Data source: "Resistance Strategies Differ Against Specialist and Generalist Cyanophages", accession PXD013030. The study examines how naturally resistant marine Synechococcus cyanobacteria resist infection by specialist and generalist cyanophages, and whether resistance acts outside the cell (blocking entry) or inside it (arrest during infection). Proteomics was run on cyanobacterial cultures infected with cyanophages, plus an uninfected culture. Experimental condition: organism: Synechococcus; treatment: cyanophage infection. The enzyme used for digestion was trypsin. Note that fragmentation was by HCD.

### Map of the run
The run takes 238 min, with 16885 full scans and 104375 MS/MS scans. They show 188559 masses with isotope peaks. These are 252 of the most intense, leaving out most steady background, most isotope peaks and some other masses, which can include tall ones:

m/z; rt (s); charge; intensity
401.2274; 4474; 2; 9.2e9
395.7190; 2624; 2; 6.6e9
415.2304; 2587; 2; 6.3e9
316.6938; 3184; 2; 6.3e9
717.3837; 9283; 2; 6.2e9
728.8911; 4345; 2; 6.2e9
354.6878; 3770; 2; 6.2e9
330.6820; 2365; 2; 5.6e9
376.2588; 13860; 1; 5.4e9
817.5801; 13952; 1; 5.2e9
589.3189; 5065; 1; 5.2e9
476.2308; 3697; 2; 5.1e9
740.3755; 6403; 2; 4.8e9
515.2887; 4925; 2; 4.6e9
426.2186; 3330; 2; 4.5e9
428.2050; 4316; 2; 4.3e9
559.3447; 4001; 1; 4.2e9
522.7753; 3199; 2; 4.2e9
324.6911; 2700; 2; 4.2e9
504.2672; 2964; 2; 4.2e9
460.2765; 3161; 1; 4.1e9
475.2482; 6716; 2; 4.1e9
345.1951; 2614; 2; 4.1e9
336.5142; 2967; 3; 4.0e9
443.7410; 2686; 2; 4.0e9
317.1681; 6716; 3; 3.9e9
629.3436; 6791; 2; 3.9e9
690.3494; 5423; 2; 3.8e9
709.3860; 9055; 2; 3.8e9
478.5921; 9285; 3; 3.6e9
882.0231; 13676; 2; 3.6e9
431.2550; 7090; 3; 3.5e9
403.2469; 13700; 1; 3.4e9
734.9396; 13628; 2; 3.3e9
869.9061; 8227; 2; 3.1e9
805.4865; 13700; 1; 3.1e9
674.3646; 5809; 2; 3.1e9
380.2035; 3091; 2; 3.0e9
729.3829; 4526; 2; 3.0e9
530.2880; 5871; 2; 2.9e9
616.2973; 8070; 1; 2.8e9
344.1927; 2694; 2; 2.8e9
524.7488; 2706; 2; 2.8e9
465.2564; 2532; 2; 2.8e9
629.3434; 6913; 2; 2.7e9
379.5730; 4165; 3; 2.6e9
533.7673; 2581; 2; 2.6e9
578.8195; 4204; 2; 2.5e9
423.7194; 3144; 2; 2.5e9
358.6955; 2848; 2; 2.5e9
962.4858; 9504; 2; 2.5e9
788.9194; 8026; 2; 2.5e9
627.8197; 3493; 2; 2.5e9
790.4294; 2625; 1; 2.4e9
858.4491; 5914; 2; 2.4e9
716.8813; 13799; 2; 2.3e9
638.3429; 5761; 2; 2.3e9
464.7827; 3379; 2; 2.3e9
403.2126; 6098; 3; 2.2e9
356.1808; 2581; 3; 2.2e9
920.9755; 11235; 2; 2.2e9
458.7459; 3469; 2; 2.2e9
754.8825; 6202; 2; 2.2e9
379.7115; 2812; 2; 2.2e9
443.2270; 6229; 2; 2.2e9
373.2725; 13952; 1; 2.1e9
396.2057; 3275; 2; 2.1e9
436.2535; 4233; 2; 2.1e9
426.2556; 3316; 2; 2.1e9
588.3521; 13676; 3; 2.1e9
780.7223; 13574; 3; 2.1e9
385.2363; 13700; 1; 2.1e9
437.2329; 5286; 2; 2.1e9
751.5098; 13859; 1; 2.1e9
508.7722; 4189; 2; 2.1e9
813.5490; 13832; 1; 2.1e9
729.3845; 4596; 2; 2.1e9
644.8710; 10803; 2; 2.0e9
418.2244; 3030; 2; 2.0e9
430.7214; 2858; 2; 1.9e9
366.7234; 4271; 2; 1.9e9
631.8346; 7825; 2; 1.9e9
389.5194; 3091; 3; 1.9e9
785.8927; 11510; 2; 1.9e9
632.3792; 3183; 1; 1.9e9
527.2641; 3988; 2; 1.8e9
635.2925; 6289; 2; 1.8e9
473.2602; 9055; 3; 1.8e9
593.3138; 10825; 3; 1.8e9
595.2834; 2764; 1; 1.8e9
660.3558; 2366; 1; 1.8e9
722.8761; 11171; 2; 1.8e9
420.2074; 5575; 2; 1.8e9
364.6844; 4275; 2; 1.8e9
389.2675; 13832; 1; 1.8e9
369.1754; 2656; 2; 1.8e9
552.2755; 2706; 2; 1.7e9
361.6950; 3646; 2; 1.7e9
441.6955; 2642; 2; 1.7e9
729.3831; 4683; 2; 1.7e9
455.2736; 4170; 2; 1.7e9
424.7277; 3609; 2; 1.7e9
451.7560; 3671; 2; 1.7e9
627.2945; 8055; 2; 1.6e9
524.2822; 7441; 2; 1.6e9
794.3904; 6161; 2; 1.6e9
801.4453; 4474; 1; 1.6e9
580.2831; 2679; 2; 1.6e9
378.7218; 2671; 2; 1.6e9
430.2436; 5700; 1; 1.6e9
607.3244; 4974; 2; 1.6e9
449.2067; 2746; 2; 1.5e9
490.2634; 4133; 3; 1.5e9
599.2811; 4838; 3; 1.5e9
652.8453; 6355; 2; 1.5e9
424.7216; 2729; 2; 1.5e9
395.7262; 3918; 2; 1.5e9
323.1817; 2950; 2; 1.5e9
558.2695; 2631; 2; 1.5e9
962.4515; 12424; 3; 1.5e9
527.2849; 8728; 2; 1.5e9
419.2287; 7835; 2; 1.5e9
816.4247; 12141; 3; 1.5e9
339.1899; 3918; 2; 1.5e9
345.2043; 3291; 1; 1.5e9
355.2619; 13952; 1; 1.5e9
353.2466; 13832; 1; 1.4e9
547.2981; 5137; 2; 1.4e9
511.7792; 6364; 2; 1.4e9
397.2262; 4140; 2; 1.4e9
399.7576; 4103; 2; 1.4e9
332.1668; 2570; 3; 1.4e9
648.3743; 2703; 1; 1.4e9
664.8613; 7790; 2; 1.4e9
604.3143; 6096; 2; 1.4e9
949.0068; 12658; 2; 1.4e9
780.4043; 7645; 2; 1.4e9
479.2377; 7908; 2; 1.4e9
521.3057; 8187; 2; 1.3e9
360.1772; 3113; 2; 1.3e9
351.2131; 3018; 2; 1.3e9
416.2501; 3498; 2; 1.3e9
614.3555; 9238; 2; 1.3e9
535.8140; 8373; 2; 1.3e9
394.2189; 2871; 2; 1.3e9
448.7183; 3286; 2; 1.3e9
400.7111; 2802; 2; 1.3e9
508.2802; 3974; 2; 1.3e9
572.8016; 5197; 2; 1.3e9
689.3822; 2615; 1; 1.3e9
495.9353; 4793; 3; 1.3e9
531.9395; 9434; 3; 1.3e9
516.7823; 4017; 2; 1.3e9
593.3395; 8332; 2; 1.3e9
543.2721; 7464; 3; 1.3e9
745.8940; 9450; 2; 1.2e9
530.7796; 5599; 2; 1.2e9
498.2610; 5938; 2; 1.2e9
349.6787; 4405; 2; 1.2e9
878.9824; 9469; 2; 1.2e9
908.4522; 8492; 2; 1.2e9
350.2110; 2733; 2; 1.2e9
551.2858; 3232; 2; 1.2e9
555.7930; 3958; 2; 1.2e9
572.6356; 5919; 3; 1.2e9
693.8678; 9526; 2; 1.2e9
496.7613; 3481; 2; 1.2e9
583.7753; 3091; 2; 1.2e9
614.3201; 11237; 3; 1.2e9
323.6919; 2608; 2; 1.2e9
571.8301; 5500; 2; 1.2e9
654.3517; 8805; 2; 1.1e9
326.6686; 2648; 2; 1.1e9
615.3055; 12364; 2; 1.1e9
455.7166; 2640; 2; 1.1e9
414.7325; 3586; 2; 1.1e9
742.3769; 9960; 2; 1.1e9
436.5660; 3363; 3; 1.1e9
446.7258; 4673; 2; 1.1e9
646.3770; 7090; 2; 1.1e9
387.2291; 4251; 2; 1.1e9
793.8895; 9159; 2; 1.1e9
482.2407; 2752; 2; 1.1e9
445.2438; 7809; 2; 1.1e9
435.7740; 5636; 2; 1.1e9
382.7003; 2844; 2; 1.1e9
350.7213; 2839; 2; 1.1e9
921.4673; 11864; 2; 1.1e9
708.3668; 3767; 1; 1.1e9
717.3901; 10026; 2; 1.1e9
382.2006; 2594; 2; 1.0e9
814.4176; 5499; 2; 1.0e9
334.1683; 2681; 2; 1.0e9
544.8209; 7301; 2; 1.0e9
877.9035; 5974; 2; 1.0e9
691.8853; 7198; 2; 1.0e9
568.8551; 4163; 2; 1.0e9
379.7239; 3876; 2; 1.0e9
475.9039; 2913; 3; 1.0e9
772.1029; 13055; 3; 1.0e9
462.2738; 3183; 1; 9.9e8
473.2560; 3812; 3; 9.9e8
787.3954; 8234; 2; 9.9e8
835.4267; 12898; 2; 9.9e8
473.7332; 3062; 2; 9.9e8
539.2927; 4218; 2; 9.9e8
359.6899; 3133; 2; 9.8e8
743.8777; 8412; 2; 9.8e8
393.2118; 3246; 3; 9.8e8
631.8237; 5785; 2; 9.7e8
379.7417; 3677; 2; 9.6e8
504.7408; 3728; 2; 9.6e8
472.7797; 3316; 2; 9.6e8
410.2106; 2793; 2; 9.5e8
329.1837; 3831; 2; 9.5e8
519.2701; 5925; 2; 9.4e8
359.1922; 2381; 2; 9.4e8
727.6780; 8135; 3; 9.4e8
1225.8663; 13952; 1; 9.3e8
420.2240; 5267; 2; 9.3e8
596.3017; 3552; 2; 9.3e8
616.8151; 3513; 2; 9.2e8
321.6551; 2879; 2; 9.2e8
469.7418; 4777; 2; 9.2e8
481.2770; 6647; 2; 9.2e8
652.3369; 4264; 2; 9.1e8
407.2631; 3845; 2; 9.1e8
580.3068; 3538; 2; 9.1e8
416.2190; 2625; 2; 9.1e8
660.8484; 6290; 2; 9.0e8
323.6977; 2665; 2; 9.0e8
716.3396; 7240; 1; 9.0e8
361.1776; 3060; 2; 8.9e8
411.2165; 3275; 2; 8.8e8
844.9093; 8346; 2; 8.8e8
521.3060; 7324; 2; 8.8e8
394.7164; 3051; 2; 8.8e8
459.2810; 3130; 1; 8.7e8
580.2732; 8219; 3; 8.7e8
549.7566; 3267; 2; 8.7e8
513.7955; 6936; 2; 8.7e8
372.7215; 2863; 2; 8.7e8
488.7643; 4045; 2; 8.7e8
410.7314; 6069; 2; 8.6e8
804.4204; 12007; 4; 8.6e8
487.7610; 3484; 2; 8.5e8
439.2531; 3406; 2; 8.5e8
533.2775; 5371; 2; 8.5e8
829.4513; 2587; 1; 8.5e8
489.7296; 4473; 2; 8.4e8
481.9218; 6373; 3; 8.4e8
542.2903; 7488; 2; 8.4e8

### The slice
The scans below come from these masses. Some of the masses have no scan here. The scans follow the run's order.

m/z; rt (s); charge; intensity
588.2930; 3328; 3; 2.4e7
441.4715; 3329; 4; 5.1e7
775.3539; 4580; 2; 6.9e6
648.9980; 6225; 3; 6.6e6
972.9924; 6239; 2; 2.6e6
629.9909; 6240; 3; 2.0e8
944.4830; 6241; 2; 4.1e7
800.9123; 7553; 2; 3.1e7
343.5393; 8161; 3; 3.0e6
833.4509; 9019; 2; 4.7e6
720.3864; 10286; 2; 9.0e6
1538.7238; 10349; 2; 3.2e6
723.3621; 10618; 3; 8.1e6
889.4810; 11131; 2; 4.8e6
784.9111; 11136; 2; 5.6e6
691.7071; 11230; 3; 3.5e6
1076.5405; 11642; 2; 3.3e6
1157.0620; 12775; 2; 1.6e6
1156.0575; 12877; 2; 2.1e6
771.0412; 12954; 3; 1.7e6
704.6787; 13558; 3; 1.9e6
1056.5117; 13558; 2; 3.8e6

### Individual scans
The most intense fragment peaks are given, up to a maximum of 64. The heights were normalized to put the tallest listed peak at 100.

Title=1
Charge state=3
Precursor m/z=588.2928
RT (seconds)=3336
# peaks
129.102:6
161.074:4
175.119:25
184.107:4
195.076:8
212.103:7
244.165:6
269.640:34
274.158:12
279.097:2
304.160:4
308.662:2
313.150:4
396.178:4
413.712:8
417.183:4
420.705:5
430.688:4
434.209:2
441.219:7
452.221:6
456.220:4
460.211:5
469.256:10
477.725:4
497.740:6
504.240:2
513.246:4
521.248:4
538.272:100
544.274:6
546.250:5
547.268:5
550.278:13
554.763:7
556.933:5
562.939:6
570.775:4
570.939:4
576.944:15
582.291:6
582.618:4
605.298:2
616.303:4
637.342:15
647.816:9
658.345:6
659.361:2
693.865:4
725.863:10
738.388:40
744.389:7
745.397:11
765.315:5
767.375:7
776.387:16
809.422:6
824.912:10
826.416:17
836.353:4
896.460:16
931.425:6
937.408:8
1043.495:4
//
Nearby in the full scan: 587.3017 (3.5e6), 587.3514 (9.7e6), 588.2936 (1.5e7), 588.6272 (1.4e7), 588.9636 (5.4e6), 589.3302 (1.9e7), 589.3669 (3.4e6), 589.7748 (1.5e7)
Candidates, best first: {"NPTRPGPM(ox)SATVPHER": "almost certain, 99%"}
Labelled peaks: 175.12 [y1]; 304.16 [y2]; 441.22 [y3]; 538.27 [y4]; 269.64 [y4^2]; 637.34 [y5]; 738.39 [y6]; 809.42 [y7]; 896.46 [y8]; 1043.50 [y9]; 570.78 [y10^2]; 647.82 [y12^2]; 725.86 [y13^2]; 776.39 [y14^2]; 824.91 [y15^2]; 550.28 [y15^3]; 212.10 [b2]; 313.15 [b3]; 469.26 [b4]; 434.21 [b8^2]; 477.73 [b9^2]; 513.25 [b10^2]; 521.25 [y4-17]; 693.87 [y13-64^2]; 744.39 [y14-64^2]; 767.38 [y14-18^2]; 195.08 [b2-17]; 452.22 [b4-17]; 937.41 [b9-17]; 504.24 [b10-18^2]; 554.76 [b11-18^2]; 184.11 [a2]; 582.29 [prec-18^3]; 582.62 [prec-17^3]

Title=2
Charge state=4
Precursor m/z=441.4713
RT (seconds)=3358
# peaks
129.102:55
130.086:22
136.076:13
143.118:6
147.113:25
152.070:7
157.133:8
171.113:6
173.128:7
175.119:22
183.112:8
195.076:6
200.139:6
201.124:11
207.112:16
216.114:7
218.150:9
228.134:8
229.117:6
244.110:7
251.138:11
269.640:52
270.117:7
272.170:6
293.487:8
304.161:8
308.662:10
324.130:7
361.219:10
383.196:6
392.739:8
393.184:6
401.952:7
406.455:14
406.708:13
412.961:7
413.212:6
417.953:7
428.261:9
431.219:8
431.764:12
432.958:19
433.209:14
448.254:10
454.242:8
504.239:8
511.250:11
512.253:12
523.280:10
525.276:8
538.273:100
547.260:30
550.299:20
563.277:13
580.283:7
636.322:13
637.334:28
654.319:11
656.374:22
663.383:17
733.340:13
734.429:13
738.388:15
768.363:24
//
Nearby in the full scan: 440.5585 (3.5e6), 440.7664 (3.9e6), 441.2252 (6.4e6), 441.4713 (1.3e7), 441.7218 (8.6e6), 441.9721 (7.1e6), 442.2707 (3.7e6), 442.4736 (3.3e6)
Same neutral mass as scan 1, in a different charge state and at about the same time. Recurring here: scan 1's y1, y2, y4, y4^2, y5 and y6.
Candidates, best first: {"NPTRPGPM(ox)SATVPHER": "highly likely, 90%"}
Labelled peaks: 175.12 [y1]; 304.16 [y2]; 538.27 [y4]; 269.64 [y4^2]; 637.33 [y5]; 738.39 [y6]; 412.96 [y15^4]; 195.08 [b2-17]; 504.24 [b10-18^2]; 413.21 [y15^4 isotope]

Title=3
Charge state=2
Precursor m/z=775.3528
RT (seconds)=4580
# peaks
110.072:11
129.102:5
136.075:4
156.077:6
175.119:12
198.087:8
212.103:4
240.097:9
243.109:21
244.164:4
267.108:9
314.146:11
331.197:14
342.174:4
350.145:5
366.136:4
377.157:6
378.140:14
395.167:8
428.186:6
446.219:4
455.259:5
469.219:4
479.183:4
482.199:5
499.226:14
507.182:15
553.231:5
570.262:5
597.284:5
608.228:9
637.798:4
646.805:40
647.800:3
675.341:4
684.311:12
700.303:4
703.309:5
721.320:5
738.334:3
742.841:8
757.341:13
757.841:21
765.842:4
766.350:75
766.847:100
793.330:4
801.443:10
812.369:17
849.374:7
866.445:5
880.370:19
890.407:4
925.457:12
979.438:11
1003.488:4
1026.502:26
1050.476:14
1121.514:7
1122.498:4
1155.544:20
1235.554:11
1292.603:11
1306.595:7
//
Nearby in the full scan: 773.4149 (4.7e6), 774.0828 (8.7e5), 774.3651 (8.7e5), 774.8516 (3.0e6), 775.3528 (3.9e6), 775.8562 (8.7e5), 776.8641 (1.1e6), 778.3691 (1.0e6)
Candidates, best first: {"QEHETLQSQYMR": "almost certain, 99%"}
Labelled peaks: 175.12 [y1]; 469.22 [y3]; 597.28 [y4]; 684.31 [y5]; 812.37 [y6]; 925.46 [y7]; 1026.50 [y8]; 1155.54 [y9]; 1292.60 [y10]; 646.81 [y10^2]; 395.17 [b3]; 738.33 [b6]; 637.80 [y10-18^2]; 240.10 [b2-18]; 377.16 [b3-18]; 378.14 [b3-17]; 507.18 [b4-17]; 608.23 [b5-17]; 721.32 [b6-17]; 849.37 [b7-17]; 766.35 [prec-18^2]; 766.85 [prec-17^2]; 267.11 [int. EH]; 110.07 [imm H]; 136.08 [imm Y]

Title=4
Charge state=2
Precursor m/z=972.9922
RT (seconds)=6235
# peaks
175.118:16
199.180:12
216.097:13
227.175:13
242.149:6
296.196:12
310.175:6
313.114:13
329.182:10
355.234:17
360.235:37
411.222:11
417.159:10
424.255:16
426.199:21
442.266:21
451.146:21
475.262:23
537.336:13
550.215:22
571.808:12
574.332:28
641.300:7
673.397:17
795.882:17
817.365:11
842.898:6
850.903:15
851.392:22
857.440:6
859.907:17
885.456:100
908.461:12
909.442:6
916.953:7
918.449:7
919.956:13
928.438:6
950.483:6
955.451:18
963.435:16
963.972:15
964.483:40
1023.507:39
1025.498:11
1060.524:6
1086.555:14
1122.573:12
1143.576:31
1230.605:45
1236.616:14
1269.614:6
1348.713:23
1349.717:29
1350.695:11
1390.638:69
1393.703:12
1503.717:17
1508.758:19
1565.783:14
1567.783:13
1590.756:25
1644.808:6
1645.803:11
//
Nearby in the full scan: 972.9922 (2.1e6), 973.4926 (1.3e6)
Candidates, best first: {"LLQSLC(cam)SGNSPDVVDRK(cam)": "about even, 60%"}
Labelled peaks: 360.24 [y2]; 475.26 [y3]; 574.33 [y4]; 673.40 [y5]; 1086.56 [y9]; 1143.58 [y10]; 1230.61 [y11]; 1390.64 [y12]; 1503.72 [y13]; 1590.76 [y14]; 795.88 [y14^2]; 859.91 [y15^2]; 227.18 [b2]; 355.23 [b3]; 442.27 [b4]; 850.90 [y15-18^2]; 851.39 [y15-17^2]; 424.26 [b4-18]; 537.34 [b5-18]; 199.18 [a2]; 964.48 [prec-17^2]; 216.10 [int. QS]; 242.15 [int. LQ]; 329.18 [int. LQS]; 411.22 [int. PDVV]

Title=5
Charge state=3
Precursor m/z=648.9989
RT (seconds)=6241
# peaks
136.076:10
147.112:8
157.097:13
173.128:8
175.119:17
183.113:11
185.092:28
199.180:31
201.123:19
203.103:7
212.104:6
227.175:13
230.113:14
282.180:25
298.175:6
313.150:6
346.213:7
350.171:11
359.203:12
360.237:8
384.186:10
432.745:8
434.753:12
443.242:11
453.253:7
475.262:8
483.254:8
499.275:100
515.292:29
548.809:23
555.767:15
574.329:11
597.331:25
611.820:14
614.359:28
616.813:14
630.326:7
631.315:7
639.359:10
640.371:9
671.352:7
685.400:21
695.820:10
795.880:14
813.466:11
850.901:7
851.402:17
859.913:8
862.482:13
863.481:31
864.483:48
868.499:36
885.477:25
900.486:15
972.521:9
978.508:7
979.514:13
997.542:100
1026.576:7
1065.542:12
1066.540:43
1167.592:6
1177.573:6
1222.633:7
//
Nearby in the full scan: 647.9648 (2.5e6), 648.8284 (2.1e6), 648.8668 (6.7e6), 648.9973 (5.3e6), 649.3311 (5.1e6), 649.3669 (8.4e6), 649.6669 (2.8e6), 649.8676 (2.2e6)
Candidates, best first: {"LLQSLC(cam)SGNSPDVVD(cam)RK": "less likely, 35%", "LLQSLC(cam)SGNSPDVVDRK(cam)": "less likely, 20%"}
The peaks do not settle the modification site.
Labelled peaks (first sequence): 147.11 [y1]; 475.26 [y3]; 574.33 [y4]; 885.48 [y7]; 443.24 [y7^2]; 695.82 [y12^2]; 795.88 [y14^2]; 859.91 [y15^2]; 227.18 [b2]; 850.90 [y15-18^2]; 851.40 [y15-17^2]; 199.18 [a2]

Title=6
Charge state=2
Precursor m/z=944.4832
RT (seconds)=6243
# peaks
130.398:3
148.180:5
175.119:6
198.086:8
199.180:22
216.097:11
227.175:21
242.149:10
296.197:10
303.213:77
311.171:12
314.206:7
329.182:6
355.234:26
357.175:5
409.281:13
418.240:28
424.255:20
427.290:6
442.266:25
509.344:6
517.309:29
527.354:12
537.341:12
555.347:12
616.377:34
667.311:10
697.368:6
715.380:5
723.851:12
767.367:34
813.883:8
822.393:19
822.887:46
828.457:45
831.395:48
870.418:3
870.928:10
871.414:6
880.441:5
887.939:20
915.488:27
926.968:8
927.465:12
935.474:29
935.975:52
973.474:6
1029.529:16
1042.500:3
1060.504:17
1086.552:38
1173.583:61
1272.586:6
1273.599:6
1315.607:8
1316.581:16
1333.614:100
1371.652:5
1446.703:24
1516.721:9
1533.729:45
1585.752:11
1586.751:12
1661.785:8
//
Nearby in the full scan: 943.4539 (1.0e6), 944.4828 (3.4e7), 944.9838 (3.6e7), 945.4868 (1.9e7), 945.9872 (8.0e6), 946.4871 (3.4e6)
Candidates, best first: {"LLQSLC(cam)SGNSPDVVDRK": "almost certain, 99%"}
Labelled peaks: 303.21 [y2]; 418.24 [y3]; 517.31 [y4]; 616.38 [y5]; 828.46 [y7]; 915.49 [y8]; 1029.53 [y9]; 1086.55 [y10]; 1173.58 [y11]; 1333.61 [y12]; 667.31 [y12^2]; 1446.70 [y13]; 723.85 [y13^2]; 1533.73 [y14]; 767.37 [y14^2]; 1661.79 [y15]; 831.40 [y15^2]; 887.94 [y16^2]; 227.18 [b2]; 355.23 [b3]; 442.27 [b4]; 555.35 [b5]; 715.38 [b6]; 973.47 [b9]; 1060.50 [b10]; 1272.59 [b12]; 1371.65 [b13]; 1585.75 [b15]; 1315.61 [y12-18]; 1316.58 [y12-17]; 822.39 [y15-18^2]; 822.89 [y15-17^2]; 424.26 [b4-18]; 537.34 [b5-18]; 697.37 [b6-18]; 1042.50 [b10-18]; 199.18 [a2]; 527.35 [a5]; 935.47 [prec-18^2]; 935.98 [prec-17^2]; 198.09 [int. QS-18]; 216.10 [int. QS]; 242.15 [int. LQ]; 311.17 [int. LQS-18]; 329.18 [int. LQS]; 1273.60 [b12 isotope]; 1586.75 [b15 isotope]

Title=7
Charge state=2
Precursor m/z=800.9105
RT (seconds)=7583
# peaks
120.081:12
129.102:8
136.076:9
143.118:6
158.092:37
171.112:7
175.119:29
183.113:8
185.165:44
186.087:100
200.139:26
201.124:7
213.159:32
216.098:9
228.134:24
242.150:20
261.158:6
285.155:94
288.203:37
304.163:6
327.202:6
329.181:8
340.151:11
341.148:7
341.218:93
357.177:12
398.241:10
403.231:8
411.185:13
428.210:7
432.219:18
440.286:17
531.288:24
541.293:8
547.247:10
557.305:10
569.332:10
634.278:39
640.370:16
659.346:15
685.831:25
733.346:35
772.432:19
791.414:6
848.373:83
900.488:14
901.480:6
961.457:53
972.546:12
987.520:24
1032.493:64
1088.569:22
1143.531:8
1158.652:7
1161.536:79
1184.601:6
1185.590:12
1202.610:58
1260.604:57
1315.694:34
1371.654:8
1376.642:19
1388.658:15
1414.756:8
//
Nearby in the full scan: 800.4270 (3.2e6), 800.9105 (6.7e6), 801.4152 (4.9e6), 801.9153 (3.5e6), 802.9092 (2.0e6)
Candidates, best first: {"VIQVEAIDVSDQER": "almost certain, 99%"}
Labelled peaks: 175.12 [y1]; 304.16 [y2]; 432.22 [y3]; 547.25 [y4]; 634.28 [y5]; 733.35 [y6]; 848.37 [y7]; 961.46 [y8]; 1032.49 [y9]; 1161.54 [y10]; 1260.60 [y11]; 1388.66 [y12]; 213.16 [b2]; 341.22 [b3]; 440.29 [b4]; 569.33 [b5]; 640.37 [b6]; 158.09 [y1-17]; 1143.53 [y10-18]; 685.83 [y12-18^2]; 185.17 [a2]; 200.14 [int. QV-28]; 228.13 [int. QV]; 242.15 [int. IQ]; 357.18 [int. QVE]; 428.21 [int. QVEA]

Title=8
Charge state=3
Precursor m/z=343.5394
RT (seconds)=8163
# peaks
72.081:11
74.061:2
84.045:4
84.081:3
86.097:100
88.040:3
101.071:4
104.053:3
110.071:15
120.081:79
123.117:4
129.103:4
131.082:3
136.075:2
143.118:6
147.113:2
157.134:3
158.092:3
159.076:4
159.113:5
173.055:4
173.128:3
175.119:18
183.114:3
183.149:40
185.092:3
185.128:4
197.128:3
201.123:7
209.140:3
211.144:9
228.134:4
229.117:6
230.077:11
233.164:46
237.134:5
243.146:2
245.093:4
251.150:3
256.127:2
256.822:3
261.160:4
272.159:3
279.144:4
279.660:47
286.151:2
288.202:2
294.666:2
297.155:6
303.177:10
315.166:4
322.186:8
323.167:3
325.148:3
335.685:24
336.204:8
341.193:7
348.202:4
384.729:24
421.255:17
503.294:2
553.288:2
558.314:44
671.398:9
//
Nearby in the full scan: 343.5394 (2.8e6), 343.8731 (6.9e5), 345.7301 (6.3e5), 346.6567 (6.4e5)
Candidates, best first: {"FIPIHVFR": "almost certain, 99%"}
Labelled peaks: 175.12 [y1]; 322.19 [y2]; 421.26 [y3]; 558.31 [y4]; 279.66 [y4^2]; 671.40 [y5]; 336.20 [y5^2]; 384.73 [y6^2]; 256.82 [y6^3]; 261.16 [b2]; 158.09 [y1-17]; 243.15 [b2-18]; 233.16 [a2]; 183.15 [int. IP-28]; 209.14 [int. HV-28]; 211.14 [int. IP]; 237.13 [int. HV]; 251.15 [int. IH]; 348.20 [int. PIH]; 72.08 [imm V]; 86.10 [imm L/I]; 110.07 [imm H]; 120.08 [imm F]

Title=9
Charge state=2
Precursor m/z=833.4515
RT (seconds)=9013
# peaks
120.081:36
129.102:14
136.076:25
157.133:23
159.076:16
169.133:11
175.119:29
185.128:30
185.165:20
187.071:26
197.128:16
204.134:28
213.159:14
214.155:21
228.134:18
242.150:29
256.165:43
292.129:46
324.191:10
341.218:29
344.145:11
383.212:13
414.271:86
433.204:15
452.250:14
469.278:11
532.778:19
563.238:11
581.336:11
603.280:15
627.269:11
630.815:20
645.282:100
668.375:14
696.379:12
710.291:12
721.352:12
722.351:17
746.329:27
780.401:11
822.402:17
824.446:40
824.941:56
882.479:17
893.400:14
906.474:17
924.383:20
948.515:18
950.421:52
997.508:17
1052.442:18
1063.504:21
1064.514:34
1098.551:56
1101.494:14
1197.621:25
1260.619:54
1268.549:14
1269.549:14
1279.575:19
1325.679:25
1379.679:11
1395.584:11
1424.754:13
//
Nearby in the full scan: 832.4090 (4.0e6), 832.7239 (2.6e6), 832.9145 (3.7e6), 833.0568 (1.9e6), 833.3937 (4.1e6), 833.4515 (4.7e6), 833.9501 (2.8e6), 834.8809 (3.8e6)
Candidates, best first: {"QLVQVTDSVEALAHR": "almost certain, 99%"}
Labelled peaks: 175.12 [y1]; 383.21 [y3]; 696.38 [y6]; 882.48 [y8]; 997.51 [y9]; 1098.55 [y10]; 1197.62 [y11]; 1325.68 [y12]; 1424.75 [y13]; 242.15 [b2]; 341.22 [b3]; 469.28 [b4]; 324.19 [b3-17]; 452.25 [b4-17]; 214.16 [a2]; 824.45 [prec-18^2]; 824.94 [prec-17^2]; 256.17 [int. ALA]

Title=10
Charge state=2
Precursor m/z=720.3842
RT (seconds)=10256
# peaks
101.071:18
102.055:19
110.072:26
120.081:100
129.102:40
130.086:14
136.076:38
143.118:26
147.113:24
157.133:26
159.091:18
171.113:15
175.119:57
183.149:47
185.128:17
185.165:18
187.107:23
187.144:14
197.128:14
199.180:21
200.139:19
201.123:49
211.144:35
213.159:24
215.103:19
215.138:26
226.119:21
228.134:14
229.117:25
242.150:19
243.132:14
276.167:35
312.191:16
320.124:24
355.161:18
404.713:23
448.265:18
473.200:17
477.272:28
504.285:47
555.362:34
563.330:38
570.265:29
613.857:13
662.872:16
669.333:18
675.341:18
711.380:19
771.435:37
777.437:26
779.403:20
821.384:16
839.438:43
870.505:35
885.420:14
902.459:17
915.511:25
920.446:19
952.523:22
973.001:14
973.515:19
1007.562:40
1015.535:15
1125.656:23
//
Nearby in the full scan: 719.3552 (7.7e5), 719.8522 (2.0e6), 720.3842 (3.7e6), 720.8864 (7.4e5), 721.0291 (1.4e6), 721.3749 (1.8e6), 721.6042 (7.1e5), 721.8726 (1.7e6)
Candidates, best first: {"N(deam)GFIHVTDLGPLR": "almost certain, 99%"}
Labelled peaks: 175.12 [y1]; 555.36 [y5]; 771.44 [y7]; 870.51 [y8]; 1007.56 [y9]; 504.29 [y9^2]; 662.87 [y12^2]; 320.12 [b3]; 570.27 [b5]; 669.33 [b6]; 711.38 [prec-18^2]; 110.07 [imm H]; 120.08 [imm F]

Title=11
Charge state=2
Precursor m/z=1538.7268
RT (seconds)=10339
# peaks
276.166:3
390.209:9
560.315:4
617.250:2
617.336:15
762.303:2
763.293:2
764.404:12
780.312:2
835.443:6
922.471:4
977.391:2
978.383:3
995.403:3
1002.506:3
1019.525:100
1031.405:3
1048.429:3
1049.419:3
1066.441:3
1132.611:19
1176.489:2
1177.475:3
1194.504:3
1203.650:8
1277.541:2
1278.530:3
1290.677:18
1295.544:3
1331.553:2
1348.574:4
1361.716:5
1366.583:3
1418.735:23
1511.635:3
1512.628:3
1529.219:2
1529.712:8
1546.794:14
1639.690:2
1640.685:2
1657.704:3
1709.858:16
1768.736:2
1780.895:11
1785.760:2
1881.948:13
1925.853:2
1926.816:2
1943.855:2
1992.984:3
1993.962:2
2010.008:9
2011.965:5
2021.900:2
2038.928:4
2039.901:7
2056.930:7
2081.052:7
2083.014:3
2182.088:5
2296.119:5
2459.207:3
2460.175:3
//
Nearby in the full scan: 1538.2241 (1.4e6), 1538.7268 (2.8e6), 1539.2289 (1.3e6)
Candidates, best first: no peptide assigned

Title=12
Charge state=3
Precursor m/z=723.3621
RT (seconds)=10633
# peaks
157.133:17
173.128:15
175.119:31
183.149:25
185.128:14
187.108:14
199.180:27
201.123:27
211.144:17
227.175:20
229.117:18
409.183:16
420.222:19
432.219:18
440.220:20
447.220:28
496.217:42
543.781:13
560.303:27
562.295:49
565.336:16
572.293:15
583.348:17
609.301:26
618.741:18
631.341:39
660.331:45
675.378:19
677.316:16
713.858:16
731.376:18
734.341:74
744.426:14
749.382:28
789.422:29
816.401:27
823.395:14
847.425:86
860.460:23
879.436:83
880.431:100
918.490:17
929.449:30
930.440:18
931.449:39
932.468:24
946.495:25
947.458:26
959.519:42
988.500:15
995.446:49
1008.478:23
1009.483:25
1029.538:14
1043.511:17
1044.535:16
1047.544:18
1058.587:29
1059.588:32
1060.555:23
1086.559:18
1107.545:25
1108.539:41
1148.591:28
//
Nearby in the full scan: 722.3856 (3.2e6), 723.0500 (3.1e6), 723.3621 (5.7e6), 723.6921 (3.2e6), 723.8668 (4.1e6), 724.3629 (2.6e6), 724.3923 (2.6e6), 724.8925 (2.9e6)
Candidates, best first: {"FNTAQQGSILLDGVDISSM(ox)R": "highly likely, 90%"}
Labelled peaks: 175.12 [y1]; 409.18 [y3]; 496.22 [y4]; 609.30 [y5]; 823.40 [y7]; 880.43 [y8]; 995.45 [y9]; 1108.54 [y10]; 947.46 [b9]; 1060.56 [b10]; 432.22 [y4-64]; 660.33 [y6-64]; 931.45 [y9-64]; 1044.54 [y10-64]; 731.38 [y14-17^2]; 929.45 [b9-18]; 930.44 [b9-17]; 1043.51 [b10-17]

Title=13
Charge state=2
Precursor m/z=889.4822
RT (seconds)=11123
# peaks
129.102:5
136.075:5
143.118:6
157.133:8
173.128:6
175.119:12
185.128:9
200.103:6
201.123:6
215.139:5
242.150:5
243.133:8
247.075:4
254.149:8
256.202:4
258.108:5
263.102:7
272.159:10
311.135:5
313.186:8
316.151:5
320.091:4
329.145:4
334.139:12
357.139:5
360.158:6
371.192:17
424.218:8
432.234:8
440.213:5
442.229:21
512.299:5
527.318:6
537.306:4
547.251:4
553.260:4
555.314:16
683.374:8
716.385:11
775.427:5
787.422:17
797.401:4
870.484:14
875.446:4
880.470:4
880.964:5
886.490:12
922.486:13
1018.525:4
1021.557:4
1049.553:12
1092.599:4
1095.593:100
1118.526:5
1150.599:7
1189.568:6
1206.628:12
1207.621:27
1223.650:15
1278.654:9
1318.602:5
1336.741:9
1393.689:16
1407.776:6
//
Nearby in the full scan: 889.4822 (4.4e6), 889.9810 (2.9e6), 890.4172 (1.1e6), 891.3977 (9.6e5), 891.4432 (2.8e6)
Candidates, best first: {"LEQALQPQPLLDAWR": "almost certain, 99%"}
Labelled peaks: 175.12 [y1]; 432.23 [y3]; 870.48 [y7]; 1095.59 [y9]; 1223.65 [y10]; 1336.74 [y11]; 1407.78 [y12]; 243.13 [b2]; 371.19 [b3]; 442.23 [b4]; 555.31 [b5]; 683.37 [b6]; 1206.63 [y10-17]; 424.22 [b4-18]; 537.31 [b5-18]; 215.14 [a2]; 527.32 [a5]; 880.47 [prec-18^2]; 880.96 [prec-17^2]; 200.10 [int. QA]; 242.15 [int. LQ]; 258.11 [int. EQ]; 311.14 [int. EQA-18]; 313.19 [int. QAL]; 329.15 [int. EQA]
Apparently also in the isolation window: ALSIDAGTYVAGFSHLR/2 at m/z 889.46, with 185.13 [b2]; 272.16 [b3]; 716.39 [y6]; 787.42 [y7]; 886.49 [y8]; 1049.55 [y9]; 1150.60 [y10]; 1207.62 [y11]; 1278.65 [y12]; 1393.69 [y13]

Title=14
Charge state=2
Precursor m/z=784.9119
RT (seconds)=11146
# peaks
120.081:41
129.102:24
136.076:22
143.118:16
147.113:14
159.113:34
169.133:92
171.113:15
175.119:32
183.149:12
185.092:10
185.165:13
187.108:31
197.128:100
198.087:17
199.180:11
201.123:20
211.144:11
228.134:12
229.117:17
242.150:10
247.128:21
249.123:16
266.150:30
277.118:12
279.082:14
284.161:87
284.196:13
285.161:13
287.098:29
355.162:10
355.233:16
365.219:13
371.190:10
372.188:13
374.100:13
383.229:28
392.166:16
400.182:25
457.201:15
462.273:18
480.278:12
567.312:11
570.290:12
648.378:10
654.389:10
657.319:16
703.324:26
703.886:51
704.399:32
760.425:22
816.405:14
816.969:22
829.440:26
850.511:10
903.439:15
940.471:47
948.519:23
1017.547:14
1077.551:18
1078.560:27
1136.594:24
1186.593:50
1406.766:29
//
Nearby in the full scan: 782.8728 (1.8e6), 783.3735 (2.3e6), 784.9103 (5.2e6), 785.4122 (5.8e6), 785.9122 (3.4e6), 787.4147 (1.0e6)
Candidates, best first: {"SVPVPSVSLGLGNDLD": "almost certain, 99%"}
Labelled peaks: 247.13 [y2]; 703.32 [y7]; 816.41 [y8]; 903.44 [y9]; 1186.59 [y12]; 187.11 [b2]; 284.16 [b3]; 383.23 [b4]; 480.28 [b5]; 567.31 [b6]; 229.12 [y2-18]; 266.15 [b3-18]; 365.22 [b4-18]; 462.27 [b5-18]; 159.11 [a2]; 355.23 [a4]; 228.13 [int. GLG]; 284.20 [int. LGL]; 287.10 [int. GND]; 371.19 [int. PSVS]; 400.18 [int. LGND]

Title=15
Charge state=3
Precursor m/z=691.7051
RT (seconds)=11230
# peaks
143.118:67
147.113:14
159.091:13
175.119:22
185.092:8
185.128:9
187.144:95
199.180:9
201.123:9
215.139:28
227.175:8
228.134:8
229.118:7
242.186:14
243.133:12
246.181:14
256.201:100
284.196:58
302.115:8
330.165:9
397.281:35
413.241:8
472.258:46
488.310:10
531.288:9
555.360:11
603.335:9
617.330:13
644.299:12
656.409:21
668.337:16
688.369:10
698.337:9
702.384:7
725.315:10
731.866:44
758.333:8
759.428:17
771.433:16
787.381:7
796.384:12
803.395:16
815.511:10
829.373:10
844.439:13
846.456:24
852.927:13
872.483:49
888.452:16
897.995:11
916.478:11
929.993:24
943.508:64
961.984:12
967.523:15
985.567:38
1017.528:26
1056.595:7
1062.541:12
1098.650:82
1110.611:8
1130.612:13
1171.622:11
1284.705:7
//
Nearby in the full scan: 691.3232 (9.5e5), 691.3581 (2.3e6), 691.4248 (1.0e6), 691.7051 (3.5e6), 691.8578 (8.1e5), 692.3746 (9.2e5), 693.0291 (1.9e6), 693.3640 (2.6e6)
Candidates, best first: {"TIDALM(ox)KLDLPSGVDIEVK": "highly likely, 90%"}
Labelled peaks: 147.11 [y1]; 246.18 [y2]; 488.31 [y4]; 603.34 [y5]; 759.43 [y7]; 846.46 [y8]; 943.51 [y9]; 472.26 [y9^2]; 1056.60 [y10]; 1171.62 [y11]; 1284.71 [y12]; 872.48 [y16^2]; 929.99 [y17^2]; 215.14 [b2]; 330.17 [b3]; 1017.53 [b9]; 1130.61 [b10]; 898.00 [y17-64^2]; 187.14 [a2]; 413.24 [int. IDAL]

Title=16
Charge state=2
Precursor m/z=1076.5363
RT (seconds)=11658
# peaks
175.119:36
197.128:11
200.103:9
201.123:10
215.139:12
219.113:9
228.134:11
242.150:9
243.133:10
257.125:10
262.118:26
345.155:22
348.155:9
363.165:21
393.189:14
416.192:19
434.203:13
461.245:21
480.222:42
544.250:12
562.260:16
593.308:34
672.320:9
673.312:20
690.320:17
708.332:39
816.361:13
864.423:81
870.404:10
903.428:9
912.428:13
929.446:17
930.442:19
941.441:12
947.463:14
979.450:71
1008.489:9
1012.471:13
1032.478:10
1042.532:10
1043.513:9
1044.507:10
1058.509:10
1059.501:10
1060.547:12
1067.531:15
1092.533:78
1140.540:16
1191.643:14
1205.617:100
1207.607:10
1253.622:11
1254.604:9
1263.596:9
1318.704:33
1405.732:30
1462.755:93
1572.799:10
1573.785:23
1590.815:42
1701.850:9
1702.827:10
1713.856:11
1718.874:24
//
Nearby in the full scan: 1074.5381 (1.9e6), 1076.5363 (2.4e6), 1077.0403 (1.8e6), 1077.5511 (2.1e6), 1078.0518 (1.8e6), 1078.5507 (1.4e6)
Relative to scan 12, this peptide measures about 16.01 Da lighter. The peaks in common include scan 12's b9, b10 and y1. Moved by the same mass: scan 12's y4 to 480.22, y5 to 593.31, y8 to 864.42, y9 to 979.45, y10 to 1092.53.
Candidates, best first: {"FNTAQQGSILLDGVDISSMR": "almost certain, 99%"}
Labelled peaks: 175.12 [y1]; 393.19 [y3]; 480.22 [y4]; 593.31 [y5]; 708.33 [y6]; 864.42 [y8]; 979.45 [y9]; 1092.53 [y10]; 1205.62 [y11]; 1318.70 [y12]; 1405.73 [y13]; 1462.76 [y14]; 1590.82 [y15]; 1718.87 [y16]; 262.12 [b2]; 363.17 [b3]; 434.20 [b4]; 562.26 [b5]; 690.32 [b6]; 947.46 [b9]; 1060.55 [b10]; 1572.80 [y15-18]; 1573.79 [y15-17]; 1701.85 [y16-17]; 345.16 [b3-18]; 416.19 [b4-18]; 544.25 [b5-18]; 816.36 [b8-18]; 929.45 [b9-18]; 1042.53 [b10-18]; 1043.51 [b10-17]; 1067.53 [prec-18^2]; 200.10 [int. AQ]; 201.12 [int. SI]; 257.13 [int. QQ]; 930.44 [b9-18 isotope]

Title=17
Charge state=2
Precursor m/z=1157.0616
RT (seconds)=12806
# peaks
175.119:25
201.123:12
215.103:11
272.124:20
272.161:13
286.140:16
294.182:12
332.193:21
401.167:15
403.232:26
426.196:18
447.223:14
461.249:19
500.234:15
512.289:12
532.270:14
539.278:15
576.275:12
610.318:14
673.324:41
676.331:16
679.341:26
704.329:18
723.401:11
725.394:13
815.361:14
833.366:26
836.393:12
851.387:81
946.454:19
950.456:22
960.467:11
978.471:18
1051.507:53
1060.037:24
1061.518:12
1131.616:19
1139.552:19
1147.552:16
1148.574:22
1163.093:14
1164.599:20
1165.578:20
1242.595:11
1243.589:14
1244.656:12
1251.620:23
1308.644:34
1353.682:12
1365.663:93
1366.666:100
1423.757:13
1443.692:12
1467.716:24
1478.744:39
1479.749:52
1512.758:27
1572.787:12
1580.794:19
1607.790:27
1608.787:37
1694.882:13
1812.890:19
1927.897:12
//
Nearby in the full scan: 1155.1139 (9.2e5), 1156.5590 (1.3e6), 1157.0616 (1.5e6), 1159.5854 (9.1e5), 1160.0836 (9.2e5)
Candidates, best first: {"VDGLDGFELGGSITVGDFEAGQK as its M+2 isotope": "almost certain, 99%"}
Labelled peaks: 332.19 [y3]; 403.23 [y4]; 532.27 [y5]; 679.34 [y6]; 851.39 [y8]; 950.46 [y9]; 1051.51 [y10]; 1164.60 [y11]; 1251.62 [y12]; 1308.64 [y13]; 1365.66 [y14]; 1478.74 [y15]; 1607.79 [y16]; 215.10 [b2]; 272.12 [b3]; 500.23 [b5]; 704.33 [b7]; 833.37 [b8]; 946.45 [b9]; 815.36 [b8-18]; 1242.60 [b13-18]; 676.33 [a7]; 1147.55 [prec-17^2]; 201.12 [int. SI]; 286.14 [int. DGL]; 401.17 [int. DGLD]; 447.22 [int. GFEL]; 1243.59 [b13-18 isotope]; 1366.67 [y14 isotope]; 1479.75 [y15 isotope]; 1608.79 [y16 isotope]

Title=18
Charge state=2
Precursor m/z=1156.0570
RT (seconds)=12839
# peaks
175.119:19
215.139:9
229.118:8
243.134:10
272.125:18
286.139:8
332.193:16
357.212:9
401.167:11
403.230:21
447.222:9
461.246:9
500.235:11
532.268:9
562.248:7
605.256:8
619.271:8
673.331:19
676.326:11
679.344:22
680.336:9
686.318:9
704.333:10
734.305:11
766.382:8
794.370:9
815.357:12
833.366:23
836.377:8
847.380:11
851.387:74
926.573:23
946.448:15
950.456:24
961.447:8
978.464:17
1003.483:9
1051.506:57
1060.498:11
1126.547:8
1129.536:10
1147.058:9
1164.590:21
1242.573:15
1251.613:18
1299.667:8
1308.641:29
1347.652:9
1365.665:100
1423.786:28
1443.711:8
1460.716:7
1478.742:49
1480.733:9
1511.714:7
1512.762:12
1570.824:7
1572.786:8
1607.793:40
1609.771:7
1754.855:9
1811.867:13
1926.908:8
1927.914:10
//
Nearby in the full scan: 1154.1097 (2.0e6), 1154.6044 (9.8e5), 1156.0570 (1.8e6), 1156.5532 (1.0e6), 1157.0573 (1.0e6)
Candidates, best first: {"VDGLDGFELGGSITVGDFEAGQK": "almost certain, 99%"}
Labelled peaks: 332.19 [y3]; 403.23 [y4]; 532.27 [y5]; 679.34 [y6]; 794.37 [y7]; 851.39 [y8]; 950.46 [y9]; 1051.51 [y10]; 1164.59 [y11]; 1251.61 [y12]; 1308.64 [y13]; 1365.67 [y14]; 1478.74 [y15]; 1607.79 [y16]; 1754.86 [y17]; 1811.87 [y18]; 1926.91 [y19]; 272.13 [b3]; 500.24 [b5]; 704.33 [b7]; 833.37 [b8]; 946.45 [b9]; 1003.48 [b10]; 1060.50 [b11]; 1460.72 [b15]; 1347.65 [y14-18]; 686.32 [b7-18]; 815.36 [b8-18]; 676.33 [a7]; 1147.06 [prec-18^2]; 215.14 [int. IT]; 229.12 [int. LD]; 243.13 [int. EL]; 286.14 [int. DGL]; 401.17 [int. DGLD]; 447.22 [int. GFEL]; 1927.91 [y19 isotope]

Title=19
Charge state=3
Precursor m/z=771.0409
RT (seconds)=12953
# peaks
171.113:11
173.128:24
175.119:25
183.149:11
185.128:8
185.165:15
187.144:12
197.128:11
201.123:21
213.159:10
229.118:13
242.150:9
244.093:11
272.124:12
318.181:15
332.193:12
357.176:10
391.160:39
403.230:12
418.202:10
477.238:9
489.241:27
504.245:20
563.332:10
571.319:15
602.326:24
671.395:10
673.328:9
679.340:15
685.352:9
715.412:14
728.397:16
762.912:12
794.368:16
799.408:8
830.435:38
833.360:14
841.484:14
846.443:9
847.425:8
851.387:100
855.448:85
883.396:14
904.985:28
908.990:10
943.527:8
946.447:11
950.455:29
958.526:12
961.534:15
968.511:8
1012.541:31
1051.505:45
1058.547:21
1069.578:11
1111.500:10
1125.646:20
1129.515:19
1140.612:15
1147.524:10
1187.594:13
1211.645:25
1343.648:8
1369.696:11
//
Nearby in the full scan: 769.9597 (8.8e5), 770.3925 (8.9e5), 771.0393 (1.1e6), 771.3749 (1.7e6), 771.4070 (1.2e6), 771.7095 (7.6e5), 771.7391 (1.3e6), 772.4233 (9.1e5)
The same neutral mass as scan 18, in a different charge state, but 2 min later. Recurring here: scan 18's b9, y3, y4, y6, y7, y8, y9 and y10.
Candidates, best first: {"VDGLDGFELGGSITVGDFEAGQK": "almost certain, 99%"}
Labelled peaks: 332.19 [y3]; 403.23 [y4]; 679.34 [y6]; 794.37 [y7]; 851.39 [y8]; 950.46 [y9]; 1051.51 [y10]; 272.12 [b3]; 833.36 [b8]; 946.45 [b9]; 1147.52 [b12]; 1129.52 [b12-18]; 1343.65 [b14-18]; 357.18 [int. ELGG]
Apparently also in the isolation window: RTEILDLGGGLEDIDLIANER/3 at m/z 771.41, with 175.12 [y1]; 418.20 [y3]; 489.24 [y4]; 602.33 [y5]; 715.41 [y6]; 728.40 [b6]; 830.44 [y7]; 1012.54 [b10]; 1058.55 [y9]; 1187.59 [y10]; 1369.70 [b13]

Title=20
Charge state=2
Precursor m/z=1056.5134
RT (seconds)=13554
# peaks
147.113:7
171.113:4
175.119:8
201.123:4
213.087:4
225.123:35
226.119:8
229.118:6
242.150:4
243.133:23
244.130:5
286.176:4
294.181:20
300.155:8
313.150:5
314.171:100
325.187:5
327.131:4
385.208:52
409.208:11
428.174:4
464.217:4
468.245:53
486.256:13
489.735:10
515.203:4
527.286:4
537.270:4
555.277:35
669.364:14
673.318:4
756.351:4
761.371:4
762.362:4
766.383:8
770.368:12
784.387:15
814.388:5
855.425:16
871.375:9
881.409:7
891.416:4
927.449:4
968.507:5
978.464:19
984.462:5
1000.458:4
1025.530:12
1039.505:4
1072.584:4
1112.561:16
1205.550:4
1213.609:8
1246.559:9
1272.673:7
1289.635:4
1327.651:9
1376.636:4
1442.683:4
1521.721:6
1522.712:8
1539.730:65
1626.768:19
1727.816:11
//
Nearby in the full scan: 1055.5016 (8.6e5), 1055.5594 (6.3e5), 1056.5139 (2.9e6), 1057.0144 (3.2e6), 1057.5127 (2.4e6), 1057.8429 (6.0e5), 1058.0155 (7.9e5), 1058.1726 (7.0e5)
Candidates, best first: {"(ac)-TVAATSPDNTSGLADIFDFK": "almost certain, 99%"}
Labelled peaks: 147.11 [y1]; 294.18 [y2]; 409.21 [y3]; 669.36 [y5]; 784.39 [y6]; 855.43 [y7]; 968.51 [y8]; 1025.53 [y9]; 1112.56 [y10]; 1213.61 [y11]; 1327.65 [y12]; 1442.68 [y13]; 1539.73 [y14]; 770.37 [y14^2]; 1626.77 [y15]; 1727.82 [y16]; 243.13 [b2]; 314.17 [b3]; 385.21 [b4]; 486.26 [b5]; 1000.46 [b10]; 766.38 [y6-18]; 1521.72 [y14-18]; 1522.71 [y14-17]; 761.37 [y14-18^2]; 891.42 [y17-17^2]; 225.12 [b2-18]; 468.25 [b5-18]; 555.28 [b6-18]; 286.18 [a3]; 171.11 [int. VA]; 201.12 [int. DI-28]; 213.09 [int. PD]; 226.12 [int. AAT-18]; 229.12 [int. DI]; 242.15 [int. VAA]; 244.13 [int. AAT]; 300.16 [int. LAD]; 327.13 [int. PDN]; 428.17 [int. PDNT]

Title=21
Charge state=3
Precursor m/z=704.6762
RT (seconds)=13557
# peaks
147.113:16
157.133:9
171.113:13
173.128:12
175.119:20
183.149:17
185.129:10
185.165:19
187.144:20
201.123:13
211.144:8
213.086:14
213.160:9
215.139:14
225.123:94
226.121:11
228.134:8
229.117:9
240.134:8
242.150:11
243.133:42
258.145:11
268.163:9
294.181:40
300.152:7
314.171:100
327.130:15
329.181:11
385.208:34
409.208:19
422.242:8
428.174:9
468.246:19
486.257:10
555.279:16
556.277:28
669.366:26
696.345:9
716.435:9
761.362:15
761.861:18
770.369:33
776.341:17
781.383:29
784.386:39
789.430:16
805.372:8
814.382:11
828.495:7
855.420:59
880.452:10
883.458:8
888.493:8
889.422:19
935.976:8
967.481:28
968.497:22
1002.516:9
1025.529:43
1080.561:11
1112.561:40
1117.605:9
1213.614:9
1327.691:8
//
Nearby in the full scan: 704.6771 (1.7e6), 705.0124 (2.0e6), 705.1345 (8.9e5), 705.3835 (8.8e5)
Same neutral mass as scan 20, in a different charge state and at about the same time. Shared peaks include scan 20's y3, y5, y6, y7, y9, y10, y11 and y14^2.
Candidates, best first: {"(ac)-TVAATSPDNTSGLADIFDFK": "almost certain, 99%"}
Labelled peaks: 147.11 [y1]; 294.18 [y2]; 409.21 [y3]; 556.28 [y4]; 669.37 [y5]; 784.39 [y6]; 855.42 [y7]; 1025.53 [y9]; 1112.56 [y10]; 1213.61 [y11]; 770.37 [y14^2]; 243.13 [b2]; 314.17 [b3]; 385.21 [b4]; 486.26 [b5]; 761.36 [y14-18^2]; 761.86 [y14-17^2]; 805.37 [y15-17^2]; 225.12 [b2-18]; 468.25 [b5-18]; 555.28 [b6-18]; 215.14 [a2]; 157.13 [int. LA-28]; 171.11 [int. VA]; 185.13 [int. LA]; 201.12 [int. DI-28]; 213.09 [int. PD]; 229.12 [int. DI]; 240.13 [int. SGL-18]; 242.15 [int. VAA]; 258.15 [int. SGL]; 327.13 [int. PDN]; 329.18 [int. SGLA]; 428.17 [int. PDNT]

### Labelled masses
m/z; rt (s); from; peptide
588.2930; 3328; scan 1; NPTRPGPM(ox)SATVPHER
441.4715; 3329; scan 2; NPTRPGPM(ox)SATVPHER
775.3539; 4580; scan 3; QEHETLQSQYMR
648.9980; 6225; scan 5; LLQSLC(cam)SGNSPDVVD(cam)RK (only a guess)
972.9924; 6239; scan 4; LLQSLC(cam)SGNSPDVVDRK(cam) (uncertain)
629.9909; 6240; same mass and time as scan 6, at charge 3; LLQSLC(cam)SGNSPDVVDRK
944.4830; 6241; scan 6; LLQSLC(cam)SGNSPDVVDRK
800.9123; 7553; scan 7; VIQVEAIDVSDQER
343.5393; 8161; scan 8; FIPIHVFR
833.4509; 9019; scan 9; QLVQVTDSVEALAHR
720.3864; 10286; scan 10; N(deam)GFIHVTDLGPLR
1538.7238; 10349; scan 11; unknown
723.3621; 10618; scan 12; FNTAQQGSILLDGVDISSM(ox)R
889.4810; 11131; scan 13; LEQALQPQPLLDAWR
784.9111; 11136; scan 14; SVPVPSVSLGLGNDLD
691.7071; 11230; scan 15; TIDALM(ox)KLDLPSGVDIEVK
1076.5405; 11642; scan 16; FNTAQQGSILLDGVDISSMR
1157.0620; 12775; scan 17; VDGLDGFELGGSITVGDFEAGQK as its M+2 isotope
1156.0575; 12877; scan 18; VDGLDGFELGGSITVGDFEAGQK
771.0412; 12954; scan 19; VDGLDGFELGGSITVGDFEAGQK
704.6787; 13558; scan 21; (ac)-TVAATSPDNTSGLADIFDFK
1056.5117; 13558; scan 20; (ac)-TVAATSPDNTSGLADIFDFK